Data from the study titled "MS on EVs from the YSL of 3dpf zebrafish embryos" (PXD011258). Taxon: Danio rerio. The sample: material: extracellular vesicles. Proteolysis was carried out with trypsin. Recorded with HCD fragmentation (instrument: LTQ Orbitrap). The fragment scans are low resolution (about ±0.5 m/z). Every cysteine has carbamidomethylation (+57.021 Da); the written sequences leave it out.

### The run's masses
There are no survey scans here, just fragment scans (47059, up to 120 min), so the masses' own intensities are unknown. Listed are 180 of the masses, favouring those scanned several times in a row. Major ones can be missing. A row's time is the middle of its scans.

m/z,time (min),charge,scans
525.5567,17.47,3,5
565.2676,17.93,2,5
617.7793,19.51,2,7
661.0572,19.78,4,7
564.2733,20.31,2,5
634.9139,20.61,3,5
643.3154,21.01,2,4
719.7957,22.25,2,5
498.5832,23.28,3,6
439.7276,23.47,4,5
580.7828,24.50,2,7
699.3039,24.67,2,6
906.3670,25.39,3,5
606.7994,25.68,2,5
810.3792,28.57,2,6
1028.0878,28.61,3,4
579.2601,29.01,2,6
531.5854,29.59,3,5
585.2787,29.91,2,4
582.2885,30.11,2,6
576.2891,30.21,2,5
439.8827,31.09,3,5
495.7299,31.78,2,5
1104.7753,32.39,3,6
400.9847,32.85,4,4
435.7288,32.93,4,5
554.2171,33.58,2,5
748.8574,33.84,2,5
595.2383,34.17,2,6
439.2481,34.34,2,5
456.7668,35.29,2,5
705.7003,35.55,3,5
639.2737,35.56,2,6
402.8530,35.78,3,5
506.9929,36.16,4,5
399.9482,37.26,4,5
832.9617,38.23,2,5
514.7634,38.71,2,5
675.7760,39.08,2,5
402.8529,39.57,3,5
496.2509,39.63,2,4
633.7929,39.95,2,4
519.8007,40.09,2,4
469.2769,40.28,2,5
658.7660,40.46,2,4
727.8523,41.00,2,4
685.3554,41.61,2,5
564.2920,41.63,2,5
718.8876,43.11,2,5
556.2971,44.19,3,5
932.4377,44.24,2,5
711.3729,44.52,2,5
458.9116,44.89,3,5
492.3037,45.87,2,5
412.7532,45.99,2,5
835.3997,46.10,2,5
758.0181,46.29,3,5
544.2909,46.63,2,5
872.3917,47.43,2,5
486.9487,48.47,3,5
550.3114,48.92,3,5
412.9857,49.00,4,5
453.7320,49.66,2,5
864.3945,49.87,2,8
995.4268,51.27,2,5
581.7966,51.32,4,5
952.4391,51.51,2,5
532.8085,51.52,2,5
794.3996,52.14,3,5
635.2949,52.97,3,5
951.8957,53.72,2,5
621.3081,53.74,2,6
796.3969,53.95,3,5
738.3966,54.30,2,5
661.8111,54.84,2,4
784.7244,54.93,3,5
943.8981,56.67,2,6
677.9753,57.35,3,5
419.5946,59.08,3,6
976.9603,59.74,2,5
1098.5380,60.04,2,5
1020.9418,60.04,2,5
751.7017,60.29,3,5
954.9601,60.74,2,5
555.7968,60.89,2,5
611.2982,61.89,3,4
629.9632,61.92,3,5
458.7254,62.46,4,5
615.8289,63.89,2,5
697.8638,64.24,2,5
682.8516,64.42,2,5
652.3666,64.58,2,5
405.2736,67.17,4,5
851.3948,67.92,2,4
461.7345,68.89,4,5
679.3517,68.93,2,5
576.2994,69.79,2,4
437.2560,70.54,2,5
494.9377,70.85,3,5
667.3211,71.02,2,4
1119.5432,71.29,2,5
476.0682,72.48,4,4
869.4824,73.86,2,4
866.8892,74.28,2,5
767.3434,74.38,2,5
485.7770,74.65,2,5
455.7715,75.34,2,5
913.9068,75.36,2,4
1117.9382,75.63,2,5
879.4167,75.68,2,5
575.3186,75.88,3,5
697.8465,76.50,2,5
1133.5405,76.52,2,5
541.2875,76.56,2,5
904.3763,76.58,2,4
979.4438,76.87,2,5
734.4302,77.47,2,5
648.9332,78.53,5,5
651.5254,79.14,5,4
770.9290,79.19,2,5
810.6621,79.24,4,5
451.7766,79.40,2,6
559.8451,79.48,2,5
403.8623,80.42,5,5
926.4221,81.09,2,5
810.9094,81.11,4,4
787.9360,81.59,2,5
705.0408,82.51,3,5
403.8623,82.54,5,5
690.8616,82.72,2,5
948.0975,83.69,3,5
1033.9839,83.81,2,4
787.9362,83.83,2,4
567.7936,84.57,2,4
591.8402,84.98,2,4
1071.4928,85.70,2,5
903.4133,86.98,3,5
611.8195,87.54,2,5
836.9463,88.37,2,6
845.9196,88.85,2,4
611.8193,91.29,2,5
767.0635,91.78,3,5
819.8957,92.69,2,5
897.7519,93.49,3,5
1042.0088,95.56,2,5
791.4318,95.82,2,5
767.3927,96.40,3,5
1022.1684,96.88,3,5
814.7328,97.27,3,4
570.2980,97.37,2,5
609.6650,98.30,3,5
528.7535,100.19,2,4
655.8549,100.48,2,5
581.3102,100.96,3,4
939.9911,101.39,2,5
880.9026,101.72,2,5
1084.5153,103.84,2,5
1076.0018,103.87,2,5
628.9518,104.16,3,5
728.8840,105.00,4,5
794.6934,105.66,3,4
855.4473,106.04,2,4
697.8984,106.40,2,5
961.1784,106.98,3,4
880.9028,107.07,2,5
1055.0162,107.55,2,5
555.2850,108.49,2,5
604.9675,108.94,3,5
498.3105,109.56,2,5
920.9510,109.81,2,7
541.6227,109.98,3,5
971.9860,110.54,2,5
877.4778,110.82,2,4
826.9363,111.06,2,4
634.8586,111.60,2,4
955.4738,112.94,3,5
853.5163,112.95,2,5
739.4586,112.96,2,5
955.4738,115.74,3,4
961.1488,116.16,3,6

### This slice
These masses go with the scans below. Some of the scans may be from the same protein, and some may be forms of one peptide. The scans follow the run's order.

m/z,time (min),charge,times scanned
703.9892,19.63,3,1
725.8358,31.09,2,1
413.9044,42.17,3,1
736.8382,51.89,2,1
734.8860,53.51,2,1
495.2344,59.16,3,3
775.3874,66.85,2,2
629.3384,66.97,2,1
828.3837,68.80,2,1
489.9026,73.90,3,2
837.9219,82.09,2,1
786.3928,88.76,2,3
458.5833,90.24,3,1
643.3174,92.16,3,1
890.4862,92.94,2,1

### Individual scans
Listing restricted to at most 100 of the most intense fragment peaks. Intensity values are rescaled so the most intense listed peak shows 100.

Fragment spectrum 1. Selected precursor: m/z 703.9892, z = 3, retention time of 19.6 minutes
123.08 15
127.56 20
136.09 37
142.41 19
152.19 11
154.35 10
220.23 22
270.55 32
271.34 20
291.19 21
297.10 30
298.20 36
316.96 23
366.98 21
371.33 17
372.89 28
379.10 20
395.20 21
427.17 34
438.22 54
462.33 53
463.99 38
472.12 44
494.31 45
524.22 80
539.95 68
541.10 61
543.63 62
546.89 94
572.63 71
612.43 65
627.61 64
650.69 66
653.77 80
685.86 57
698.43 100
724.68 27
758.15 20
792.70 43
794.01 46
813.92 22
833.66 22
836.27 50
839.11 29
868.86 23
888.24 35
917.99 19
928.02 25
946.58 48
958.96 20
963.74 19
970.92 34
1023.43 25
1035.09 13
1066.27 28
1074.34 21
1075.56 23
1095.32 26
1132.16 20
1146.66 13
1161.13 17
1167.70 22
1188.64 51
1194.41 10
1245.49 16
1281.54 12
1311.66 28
Likeliest peptide: no confident match

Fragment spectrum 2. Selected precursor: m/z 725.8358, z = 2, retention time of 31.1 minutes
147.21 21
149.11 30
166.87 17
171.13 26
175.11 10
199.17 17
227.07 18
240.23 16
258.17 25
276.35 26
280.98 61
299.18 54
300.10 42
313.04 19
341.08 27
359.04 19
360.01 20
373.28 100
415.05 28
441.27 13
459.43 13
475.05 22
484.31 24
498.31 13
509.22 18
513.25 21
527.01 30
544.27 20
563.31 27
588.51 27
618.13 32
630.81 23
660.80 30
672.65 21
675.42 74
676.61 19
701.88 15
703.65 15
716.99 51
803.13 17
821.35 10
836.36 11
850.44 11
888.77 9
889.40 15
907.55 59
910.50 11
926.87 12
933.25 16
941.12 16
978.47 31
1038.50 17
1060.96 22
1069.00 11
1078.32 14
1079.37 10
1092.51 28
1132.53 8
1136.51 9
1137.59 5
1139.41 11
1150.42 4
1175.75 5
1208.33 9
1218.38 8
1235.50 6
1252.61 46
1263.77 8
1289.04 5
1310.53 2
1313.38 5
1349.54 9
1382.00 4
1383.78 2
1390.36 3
Likeliest peptide: TPCNAGTFTQPEK (very strong)
Fragment annotation: 147.21 -> y1; 276.35 -> y2; 373.28 -> y3; 850.44 -> y7; 907.55 -> y8; 978.47 -> y9; 1092.51 -> y10; 1252.61 -> y11; 1349.54 -> y12; 675.42 -> y12 2+; 199.17 -> b2; 359.04 -> b3; 544.27 -> b5; 1078.32 -> b10; 1175.75 -> b11; 258.17 -> y2-H2O; 484.31 -> y4-NH3; 889.40 -> y8-H2O; 1235.50 -> y11-NH3; 341.08 -> b3-H2O; 171.13 -> a2; 716.99 -> precursor-H2O 2+; 1079.37 -> b10 M+1

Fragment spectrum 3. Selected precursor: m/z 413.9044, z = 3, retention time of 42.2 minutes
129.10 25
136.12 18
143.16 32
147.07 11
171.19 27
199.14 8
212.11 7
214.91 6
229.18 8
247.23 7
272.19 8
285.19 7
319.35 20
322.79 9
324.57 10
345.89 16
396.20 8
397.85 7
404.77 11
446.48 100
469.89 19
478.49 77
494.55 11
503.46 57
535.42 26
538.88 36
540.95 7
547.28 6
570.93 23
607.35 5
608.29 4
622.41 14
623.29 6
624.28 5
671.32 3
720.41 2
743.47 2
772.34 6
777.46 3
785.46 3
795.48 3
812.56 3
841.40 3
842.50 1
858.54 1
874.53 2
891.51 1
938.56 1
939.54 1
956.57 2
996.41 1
Likeliest peptide: VANPGLM(ox)IRPR (very strong)
Fragment annotation: 272.19 -> y2; 214.91 -> y3 2+; 858.54 -> y7; 478.49 -> y8 2+; 319.35 -> y8 3+; 535.42 -> y9 2+; 570.93 -> y10 2+; 171.19 -> b2; 285.19 -> b3; 812.56 -> b8; 841.40 -> y7-NH3; 795.48 -> b8-NH3; 397.85 -> b8-H2O 2+; 143.16 -> a2; 842.50 -> y7-NH3 M+1

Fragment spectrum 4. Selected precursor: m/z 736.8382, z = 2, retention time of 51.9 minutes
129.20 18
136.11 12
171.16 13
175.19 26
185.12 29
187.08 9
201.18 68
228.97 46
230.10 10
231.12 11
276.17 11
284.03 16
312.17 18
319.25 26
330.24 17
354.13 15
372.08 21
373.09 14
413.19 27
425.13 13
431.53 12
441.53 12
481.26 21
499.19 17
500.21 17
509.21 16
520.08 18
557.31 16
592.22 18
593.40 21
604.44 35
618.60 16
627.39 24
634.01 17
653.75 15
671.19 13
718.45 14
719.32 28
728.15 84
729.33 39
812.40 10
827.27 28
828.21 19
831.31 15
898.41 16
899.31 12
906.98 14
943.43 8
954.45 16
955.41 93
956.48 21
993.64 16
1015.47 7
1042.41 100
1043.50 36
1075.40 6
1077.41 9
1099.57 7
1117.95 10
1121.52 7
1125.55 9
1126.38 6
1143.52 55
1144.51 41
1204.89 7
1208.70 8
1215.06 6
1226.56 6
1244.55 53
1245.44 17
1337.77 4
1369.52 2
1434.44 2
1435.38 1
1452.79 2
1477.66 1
Likeliest peptide: DLTTSGAVTQ(deam)CYR (moderate)
Fragment annotation: 175.19 -> y1; 627.39 -> y4; 827.27 -> y6; 898.41 -> y7; 955.41 -> y8; 1042.41 -> y9; 1143.52 -> y10; 1244.55 -> y11; 228.97 -> b2; 330.24 -> b3; 1125.55 -> y10-H2O; 1226.56 -> y11-H2O; 312.17 -> b3-H2O; 413.19 -> b4-H2O; 557.31 -> b6-H2O; 201.18 -> a2; 136.11 -> imm Y; 828.21 -> y6 M+1; 956.48 -> y8 M+1; 1043.50 -> y9 M+1; 1144.51 -> y10 M+1; 1245.44 -> y11 M+1

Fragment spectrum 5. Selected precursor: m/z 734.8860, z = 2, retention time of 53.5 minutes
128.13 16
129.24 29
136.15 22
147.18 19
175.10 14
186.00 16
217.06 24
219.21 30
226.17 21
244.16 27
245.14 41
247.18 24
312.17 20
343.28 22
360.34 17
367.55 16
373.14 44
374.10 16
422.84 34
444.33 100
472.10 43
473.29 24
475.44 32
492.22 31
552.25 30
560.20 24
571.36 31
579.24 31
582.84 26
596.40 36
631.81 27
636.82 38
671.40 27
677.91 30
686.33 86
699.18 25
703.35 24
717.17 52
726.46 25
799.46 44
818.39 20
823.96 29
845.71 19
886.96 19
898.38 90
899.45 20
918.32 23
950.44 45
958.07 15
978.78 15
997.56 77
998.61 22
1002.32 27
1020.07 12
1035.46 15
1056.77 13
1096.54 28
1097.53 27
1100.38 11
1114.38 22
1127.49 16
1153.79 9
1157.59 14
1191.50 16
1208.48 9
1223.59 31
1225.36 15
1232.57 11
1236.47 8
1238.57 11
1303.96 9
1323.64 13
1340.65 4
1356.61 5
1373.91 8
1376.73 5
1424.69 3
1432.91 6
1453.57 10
Likeliest peptide: DEQVVVLHDSSLK (very strong)
Fragment annotation: 147.18 -> y1; 686.33 -> y6; 799.46 -> y7; 898.38 -> y8; 997.56 -> y9; 1096.54 -> y10; 245.14 -> b2; 373.14 -> b3; 472.10 -> b4; 571.36 -> b5; 1035.46 -> b9; 129.24 -> y1-H2O; 1191.50 -> b11-H2O; 217.06 -> a2; 899.45 -> y8 M+1; 998.61 -> y9 M+1

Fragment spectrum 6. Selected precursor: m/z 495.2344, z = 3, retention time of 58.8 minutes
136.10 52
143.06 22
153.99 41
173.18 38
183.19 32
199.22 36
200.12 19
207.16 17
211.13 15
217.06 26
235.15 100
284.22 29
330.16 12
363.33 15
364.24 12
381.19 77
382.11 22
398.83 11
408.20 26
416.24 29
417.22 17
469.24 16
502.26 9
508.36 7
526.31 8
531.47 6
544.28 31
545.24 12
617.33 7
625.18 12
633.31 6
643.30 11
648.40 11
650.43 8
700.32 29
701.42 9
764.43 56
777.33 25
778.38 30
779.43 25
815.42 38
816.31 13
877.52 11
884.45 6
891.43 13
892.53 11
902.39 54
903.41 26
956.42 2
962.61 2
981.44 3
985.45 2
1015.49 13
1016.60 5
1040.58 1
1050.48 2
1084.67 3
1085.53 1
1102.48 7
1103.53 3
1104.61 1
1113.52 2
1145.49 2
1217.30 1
Likeliest peptide: SM(ox)FSLSN(deam)GVYPHK (very strong)
Fragment annotation: 284.22 -> y2; 143.06 -> y2 2+; 381.19 -> y3; 544.28 -> y4; 643.30 -> y5; 700.32 -> y6; 815.42 -> y7; 408.20 -> y7 2+; 902.39 -> y8; 1015.49 -> y9; 508.36 -> y9 2+; 1102.48 -> y10; 625.18 -> y11 2+; 235.15 -> b2; 469.24 -> b4; 526.31 -> y4-H2O; 884.45 -> y8-H2O; 217.06 -> b2-H2O; 136.10 -> imm Y; 545.24 -> y4 M+1; 701.42 -> y6 M+1; 816.31 -> y7 M+1; 903.41 -> y8 M+1; 1016.60 -> y9 M+1

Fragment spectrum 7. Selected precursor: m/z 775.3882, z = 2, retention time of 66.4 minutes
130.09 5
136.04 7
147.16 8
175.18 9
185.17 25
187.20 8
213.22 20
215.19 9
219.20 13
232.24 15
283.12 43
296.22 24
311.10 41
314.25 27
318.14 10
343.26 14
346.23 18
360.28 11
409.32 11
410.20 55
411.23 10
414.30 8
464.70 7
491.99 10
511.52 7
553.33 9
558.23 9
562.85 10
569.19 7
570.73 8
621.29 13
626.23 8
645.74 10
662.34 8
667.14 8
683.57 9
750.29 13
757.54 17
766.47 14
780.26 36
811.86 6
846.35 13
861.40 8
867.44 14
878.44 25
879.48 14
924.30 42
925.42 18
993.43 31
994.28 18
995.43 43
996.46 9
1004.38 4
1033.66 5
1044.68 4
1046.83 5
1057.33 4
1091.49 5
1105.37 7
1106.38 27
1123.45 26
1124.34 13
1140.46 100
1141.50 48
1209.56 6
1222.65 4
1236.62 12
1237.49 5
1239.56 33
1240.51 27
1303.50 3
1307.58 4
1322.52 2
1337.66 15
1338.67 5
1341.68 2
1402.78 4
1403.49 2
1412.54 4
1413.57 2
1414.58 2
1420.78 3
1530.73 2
Likeliest peptide: VITLQAGSPCNDFK (very strong)
Fragment annotation: 147.16 -> y1; 780.26 -> y6; 924.30 -> y8; 995.43 -> y9; 1123.45 -> y10; 1236.62 -> y11; 1337.66 -> y12; 213.22 -> b2; 314.25 -> b3; 626.23 -> b6; 1403.49 -> b13; 130.09 -> y1-NH3; 1105.37 -> y10-H2O; 1106.38 -> y10-NH3; 553.33 -> y10-H2O 2+; 296.22 -> b3-H2O; 1239.56 -> b12-NH3; 185.17 -> a2; 409.32 -> y3 or b4-H2O; 683.57 -> b7 or y5; 867.44 -> y7 or b9; 766.47 -> precursor-H2O 2+; 925.42 -> y8 M+1; 996.46 -> y9 M+1; 1124.34 -> y10 M+1; 1237.49 -> y11 M+1; 1240.51 -> b12-NH3 M+1; 1338.67 -> y12 M+1

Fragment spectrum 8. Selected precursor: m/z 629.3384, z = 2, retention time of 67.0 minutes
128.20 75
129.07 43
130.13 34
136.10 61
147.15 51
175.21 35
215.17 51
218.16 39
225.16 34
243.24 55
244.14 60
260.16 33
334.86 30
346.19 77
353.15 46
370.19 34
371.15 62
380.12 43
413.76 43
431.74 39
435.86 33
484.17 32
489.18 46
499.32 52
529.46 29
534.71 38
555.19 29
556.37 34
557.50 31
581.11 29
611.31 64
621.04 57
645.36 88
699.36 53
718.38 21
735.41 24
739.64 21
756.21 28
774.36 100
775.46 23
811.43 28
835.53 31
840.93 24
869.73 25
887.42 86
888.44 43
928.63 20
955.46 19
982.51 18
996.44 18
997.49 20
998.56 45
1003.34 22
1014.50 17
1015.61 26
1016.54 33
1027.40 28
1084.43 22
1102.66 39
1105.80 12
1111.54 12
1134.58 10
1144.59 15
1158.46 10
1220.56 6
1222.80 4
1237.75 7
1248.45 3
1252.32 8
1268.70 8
Likeliest peptide: (ac)-LSQLEGVNVEK (strong)
Fragment annotation: 147.15 -> y1; 489.18 -> y4; 645.36 -> y6; 774.36 -> y7; 887.42 -> y8; 1015.61 -> y9; 1102.66 -> y10; 243.24 -> b2; 371.15 -> b3; 484.17 -> b4; 982.51 -> b9; 1111.54 -> b10; 997.49 -> y9-H2O; 225.16 -> b2-H2O; 353.15 -> b3-H2O; 128.20 -> a1; 215.17 -> a2; 775.46 -> y7 M+1; 888.44 -> y8 M+1

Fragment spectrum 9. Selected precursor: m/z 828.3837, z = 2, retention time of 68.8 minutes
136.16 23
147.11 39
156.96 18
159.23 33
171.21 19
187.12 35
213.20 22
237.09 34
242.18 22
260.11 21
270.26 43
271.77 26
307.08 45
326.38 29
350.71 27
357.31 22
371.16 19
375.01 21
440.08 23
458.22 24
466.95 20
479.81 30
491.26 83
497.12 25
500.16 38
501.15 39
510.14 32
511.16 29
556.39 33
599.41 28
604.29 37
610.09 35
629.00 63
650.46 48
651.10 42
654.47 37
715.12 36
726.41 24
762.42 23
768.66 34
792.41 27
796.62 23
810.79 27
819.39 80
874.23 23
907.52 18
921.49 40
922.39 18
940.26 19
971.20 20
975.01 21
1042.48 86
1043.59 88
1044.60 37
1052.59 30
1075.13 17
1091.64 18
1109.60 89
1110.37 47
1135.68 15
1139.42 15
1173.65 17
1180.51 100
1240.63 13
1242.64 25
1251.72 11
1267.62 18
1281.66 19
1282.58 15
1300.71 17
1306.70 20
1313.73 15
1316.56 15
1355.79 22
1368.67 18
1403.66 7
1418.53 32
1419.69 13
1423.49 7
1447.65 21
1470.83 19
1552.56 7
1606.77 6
Likeliest peptide: DATSTAGMESTLALCK (very strong)
Fragment annotation: 147.11 -> y1; 307.08 -> y2; 491.26 -> y4; 792.41 -> y7; 921.49 -> y8; 1052.59 -> y9; 1109.60 -> y10; 1180.51 -> y11; 1281.66 -> y12; 1368.67 -> y13; 187.12 -> b2; 375.01 -> b4; 357.31 -> b4-H2O; 458.22 -> b5-H2O; 159.23 -> a2; 260.11 -> a3; 604.29 -> b7 or y5; 819.39 -> precursor-H2O 2+; 922.39 -> y8 M+1; 1282.58 -> y12 M+1

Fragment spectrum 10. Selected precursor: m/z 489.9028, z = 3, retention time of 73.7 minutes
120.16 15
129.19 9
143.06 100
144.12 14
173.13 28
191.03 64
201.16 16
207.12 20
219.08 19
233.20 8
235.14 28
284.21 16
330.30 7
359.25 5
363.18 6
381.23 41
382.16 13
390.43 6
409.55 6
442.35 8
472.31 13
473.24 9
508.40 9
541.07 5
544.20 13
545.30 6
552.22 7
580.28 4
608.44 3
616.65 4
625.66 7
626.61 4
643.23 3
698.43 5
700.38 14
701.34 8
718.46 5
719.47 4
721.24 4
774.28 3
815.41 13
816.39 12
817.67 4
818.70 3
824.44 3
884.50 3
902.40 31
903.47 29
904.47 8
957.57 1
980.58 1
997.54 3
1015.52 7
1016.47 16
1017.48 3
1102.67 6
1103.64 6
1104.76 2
Compared with scan 6, this peptide measures about 15.99 Da lighter. The peaks in common include that scan's y3, y5, y6, y7, y8, y9, y9 2+ and y10. Shifted by that mass: that scan's b2 to 219.08.
Likeliest peptide: SMFSLSN(deam)GVYPHK (very strong)
Fragment annotation: 284.21 -> y2; 143.06 -> y2 2+; 381.23 -> y3; 643.23 -> y5; 700.38 -> y6; 815.41 -> y7; 902.40 -> y8; 1015.52 -> y9; 508.40 -> y9 2+; 1102.67 -> y10; 219.08 -> b2; 129.19 -> y1-H2O; 363.18 -> y3-H2O; 997.54 -> y9-H2O; 201.16 -> b2-H2O; 191.03 -> a2; 544.20 -> y4 or b10 2+; 120.16 -> imm F; 382.16 -> y3 M+1; 701.34 -> y6 M+1

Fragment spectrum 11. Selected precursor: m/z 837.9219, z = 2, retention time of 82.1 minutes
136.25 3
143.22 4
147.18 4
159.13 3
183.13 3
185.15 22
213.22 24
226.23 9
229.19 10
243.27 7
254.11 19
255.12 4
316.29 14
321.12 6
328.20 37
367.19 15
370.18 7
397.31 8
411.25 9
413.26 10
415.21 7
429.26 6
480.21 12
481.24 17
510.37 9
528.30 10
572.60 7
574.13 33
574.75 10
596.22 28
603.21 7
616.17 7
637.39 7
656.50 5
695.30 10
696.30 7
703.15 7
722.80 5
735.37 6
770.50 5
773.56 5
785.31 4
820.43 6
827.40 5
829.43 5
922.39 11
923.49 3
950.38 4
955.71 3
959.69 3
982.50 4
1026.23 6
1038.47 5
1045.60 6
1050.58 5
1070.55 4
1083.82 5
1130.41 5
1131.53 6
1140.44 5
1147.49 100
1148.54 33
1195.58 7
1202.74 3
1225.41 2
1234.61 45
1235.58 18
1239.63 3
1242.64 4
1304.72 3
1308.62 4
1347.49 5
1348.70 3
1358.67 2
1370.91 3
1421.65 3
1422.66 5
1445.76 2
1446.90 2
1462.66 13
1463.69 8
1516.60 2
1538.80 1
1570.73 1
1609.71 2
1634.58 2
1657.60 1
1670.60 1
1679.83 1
Likeliest peptide: LVDLSPQNLVDCSSK (very strong)
Fragment annotation: 147.18 -> y1; 321.12 -> y3; 481.24 -> y4; 596.22 -> y5; 695.30 -> y6; 922.39 -> y8; 1050.58 -> y9; 1147.49 -> y10; 574.13 -> y10 2+; 1234.61 -> y11; 1462.66 -> y13; 213.22 -> b2; 328.20 -> b3; 528.30 -> b5; 510.37 -> b5-H2O; 735.37 -> b7-H2O; 185.15 -> a2; 413.26 -> a4; 923.49 -> y8 M+1; 1148.54 -> y10 M+1; 1235.58 -> y11 M+1; 1463.69 -> y13 M+1

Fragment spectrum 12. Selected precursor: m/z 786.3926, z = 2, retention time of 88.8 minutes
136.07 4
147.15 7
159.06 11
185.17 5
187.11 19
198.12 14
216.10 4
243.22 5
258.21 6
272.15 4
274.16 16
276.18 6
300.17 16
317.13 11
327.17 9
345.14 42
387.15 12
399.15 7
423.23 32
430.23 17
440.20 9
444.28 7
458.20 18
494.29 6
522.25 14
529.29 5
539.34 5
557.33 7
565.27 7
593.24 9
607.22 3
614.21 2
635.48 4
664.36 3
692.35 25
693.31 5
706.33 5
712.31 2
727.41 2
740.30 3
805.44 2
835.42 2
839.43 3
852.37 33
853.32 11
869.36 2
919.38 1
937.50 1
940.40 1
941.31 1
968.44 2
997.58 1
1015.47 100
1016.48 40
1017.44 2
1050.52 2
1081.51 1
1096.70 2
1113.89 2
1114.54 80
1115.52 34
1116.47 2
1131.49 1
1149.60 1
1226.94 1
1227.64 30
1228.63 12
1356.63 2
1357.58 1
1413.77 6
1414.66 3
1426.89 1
Likeliest peptide: ASGEIVYCGLVFEK (very strong)
Fragment annotation: 147.15 -> y1; 276.18 -> y2; 423.23 -> y3; 522.25 -> y4; 635.48 -> y5; 692.35 -> y6; 852.37 -> y7; 1015.47 -> y8; 1114.54 -> y9; 1227.64 -> y10; 614.21 -> y10 2+; 1356.63 -> y11; 1413.77 -> y12; 159.06 -> b2; 216.10 -> b3; 345.14 -> b4; 458.20 -> b5; 557.33 -> b6; 1050.52 -> b10; 1149.60 -> b11; 258.21 -> y2-H2O; 835.42 -> y7-NH3; 198.12 -> b3-H2O; 327.17 -> b4-H2O; 440.20 -> b5-H2O; 539.34 -> b6-H2O; 919.38 -> b9-H2O; 1131.49 -> b11-H2O; 317.13 -> a4; 430.23 -> a5; 529.29 -> a6; 136.07 -> imm Y; 693.31 -> y6 M+1; 853.32 -> y7 M+1; 1016.48 -> y8 M+1; 1115.52 -> y9 M+1; 1228.63 -> y10 M+1; 1357.58 -> y11 M+1; 1414.66 -> y12 M+1

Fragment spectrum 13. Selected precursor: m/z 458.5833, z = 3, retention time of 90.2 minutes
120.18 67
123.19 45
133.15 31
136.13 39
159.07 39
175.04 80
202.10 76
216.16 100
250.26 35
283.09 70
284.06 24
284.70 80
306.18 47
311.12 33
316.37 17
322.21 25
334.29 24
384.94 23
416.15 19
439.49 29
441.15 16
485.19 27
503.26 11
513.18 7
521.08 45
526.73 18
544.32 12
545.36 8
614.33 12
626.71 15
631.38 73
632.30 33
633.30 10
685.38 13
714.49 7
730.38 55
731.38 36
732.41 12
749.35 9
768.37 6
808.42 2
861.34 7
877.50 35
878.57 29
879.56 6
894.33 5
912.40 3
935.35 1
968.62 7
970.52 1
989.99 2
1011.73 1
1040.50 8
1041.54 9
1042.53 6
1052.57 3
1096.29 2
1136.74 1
Likeliest peptide: FWYFVSQLRK (very strong)
Fragment annotation: 544.32 -> y4; 631.38 -> y5; 316.37 -> y5 2+; 730.38 -> y6; 877.50 -> y7; 439.49 -> y7 2+; 1040.50 -> y8; 521.08 -> y8 2+; 334.29 -> b2; 306.18 -> a2; 416.15 -> y3 or b6 2+; 120.18 -> imm F; 136.13 -> imm Y; 159.07 -> imm W; 632.30 -> y5 M+1

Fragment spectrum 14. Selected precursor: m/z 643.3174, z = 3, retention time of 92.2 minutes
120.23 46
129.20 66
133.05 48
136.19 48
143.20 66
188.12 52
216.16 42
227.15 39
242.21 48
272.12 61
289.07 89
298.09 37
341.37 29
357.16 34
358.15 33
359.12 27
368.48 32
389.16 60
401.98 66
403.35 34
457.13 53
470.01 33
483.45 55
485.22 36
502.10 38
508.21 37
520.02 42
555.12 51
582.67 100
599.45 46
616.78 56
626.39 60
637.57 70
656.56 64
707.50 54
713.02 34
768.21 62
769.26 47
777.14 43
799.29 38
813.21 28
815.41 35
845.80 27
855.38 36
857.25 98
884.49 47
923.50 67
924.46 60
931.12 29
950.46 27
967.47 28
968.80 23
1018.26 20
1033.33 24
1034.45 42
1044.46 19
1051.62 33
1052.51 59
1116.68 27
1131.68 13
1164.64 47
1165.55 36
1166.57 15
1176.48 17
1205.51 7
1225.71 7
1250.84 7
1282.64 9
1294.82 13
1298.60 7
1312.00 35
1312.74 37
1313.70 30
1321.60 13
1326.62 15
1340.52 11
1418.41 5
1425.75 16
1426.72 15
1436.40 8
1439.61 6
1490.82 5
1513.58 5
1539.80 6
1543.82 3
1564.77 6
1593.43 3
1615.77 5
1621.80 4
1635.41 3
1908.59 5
Likeliest peptide: NTCQLFIQTDHLFYK (very strong)
Fragment annotation: 457.13 -> y3; 707.50 -> y5; 923.50 -> y7; 1051.62 -> y8; 1164.64 -> y9; 582.67 -> y9 2+; 389.16 -> y9 3+; 656.56 -> y10 2+; 713.02 -> y11 2+; 777.14 -> y12 2+; 857.25 -> y13 2+; 216.16 -> b2; 1340.52 -> b11-H2O; 188.12 -> a2; 637.57 -> precursor-H2O 3+; 120.23 -> imm F; 136.19 -> imm Y; 1165.55 -> y9 M+1

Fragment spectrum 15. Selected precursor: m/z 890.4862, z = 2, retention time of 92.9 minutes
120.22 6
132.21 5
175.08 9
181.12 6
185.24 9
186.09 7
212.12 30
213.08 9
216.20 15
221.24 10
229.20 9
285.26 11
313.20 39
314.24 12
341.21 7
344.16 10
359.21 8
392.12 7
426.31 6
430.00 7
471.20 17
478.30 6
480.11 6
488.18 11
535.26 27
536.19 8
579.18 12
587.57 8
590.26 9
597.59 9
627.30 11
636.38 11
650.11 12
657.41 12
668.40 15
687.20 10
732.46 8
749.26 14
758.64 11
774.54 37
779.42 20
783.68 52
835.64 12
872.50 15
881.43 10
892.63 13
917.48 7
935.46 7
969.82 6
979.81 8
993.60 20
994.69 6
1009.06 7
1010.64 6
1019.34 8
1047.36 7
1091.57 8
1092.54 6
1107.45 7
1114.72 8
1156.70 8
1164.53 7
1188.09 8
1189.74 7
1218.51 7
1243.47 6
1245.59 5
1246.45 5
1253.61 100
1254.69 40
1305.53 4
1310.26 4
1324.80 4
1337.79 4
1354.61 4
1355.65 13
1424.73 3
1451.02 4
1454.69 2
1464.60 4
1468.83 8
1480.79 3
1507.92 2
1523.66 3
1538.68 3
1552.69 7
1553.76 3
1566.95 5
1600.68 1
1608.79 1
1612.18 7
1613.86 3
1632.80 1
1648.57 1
Likeliest peptide: LTPNTPYTITVAAVYR (very strong)
Fragment annotation: 175.08 -> y1; 579.18 -> y5; 779.42 -> y7; 892.63 -> y8; 993.60 -> y9; 1156.70 -> y10; 1253.61 -> y11; 627.30 -> y11 2+; 1354.61 -> y12; 1468.83 -> y13; 783.68 -> y14 2+; 426.31 -> b4; 1337.79 -> y12-NH3; 774.54 -> y14-H2O 2+; 1424.73 -> b14-H2O; 881.43 -> precursor-H2O 2+; 994.69 -> y9 M+1; 1254.69 -> y11 M+1

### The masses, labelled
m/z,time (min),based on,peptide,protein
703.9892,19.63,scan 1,unassigned,-
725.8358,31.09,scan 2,TPCNAGTFTQPEK,bub3
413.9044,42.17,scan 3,VANPGLM(ox)IRPR,atp1b3b
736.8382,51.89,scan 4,DLTTSGAVTQ(deam)CYR (uncertain),"rpl18a, if the peptide is right"
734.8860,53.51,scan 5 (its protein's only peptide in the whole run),DEQVVVLHDSSLK,gdpd1 (rests on one peptide)
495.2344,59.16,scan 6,SM(ox)FSLSN(deam)GVYPHK,rpl6
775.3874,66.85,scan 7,VITLQAGSPCNDFK,adam10b
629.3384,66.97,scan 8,(ac)-LSQLEGVNVEK,vps35
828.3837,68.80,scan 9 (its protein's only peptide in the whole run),DATSTAGMESTLALCK,sypl1 (rests on one peptide)
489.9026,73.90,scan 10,SMFSLSN(deam)GVYPHK,rpl6
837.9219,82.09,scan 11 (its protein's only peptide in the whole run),LVDLSPQNLVDCSSK,ctss2.2 (rests on one peptide)
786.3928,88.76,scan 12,ASGEIVYCGLVFEK,rpl18a
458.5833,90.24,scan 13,FWYFVSQLRK,rpl18a
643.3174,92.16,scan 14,NTCQLFIQTDHLFYK,adam10b
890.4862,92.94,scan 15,LTPNTPYTITVAAVYR,col12a1b

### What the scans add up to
- Scans 7 and 14: 2 peptides of Disintegrin and metalloproteinase domain-containing protein 10b isoform X1 (adam10b, A0AC58IUQ3). These scans cover residues 225-239 and 628-641 of its 1018 residues.
- Scans 12 and 13: 2 peptides of Large ribosomal subunit protein eL20 (rpl18a, Q7ZWJ4). These scans cover residues 44-53 and 57-70 of its 176 residues. Scan 4 may belong here too.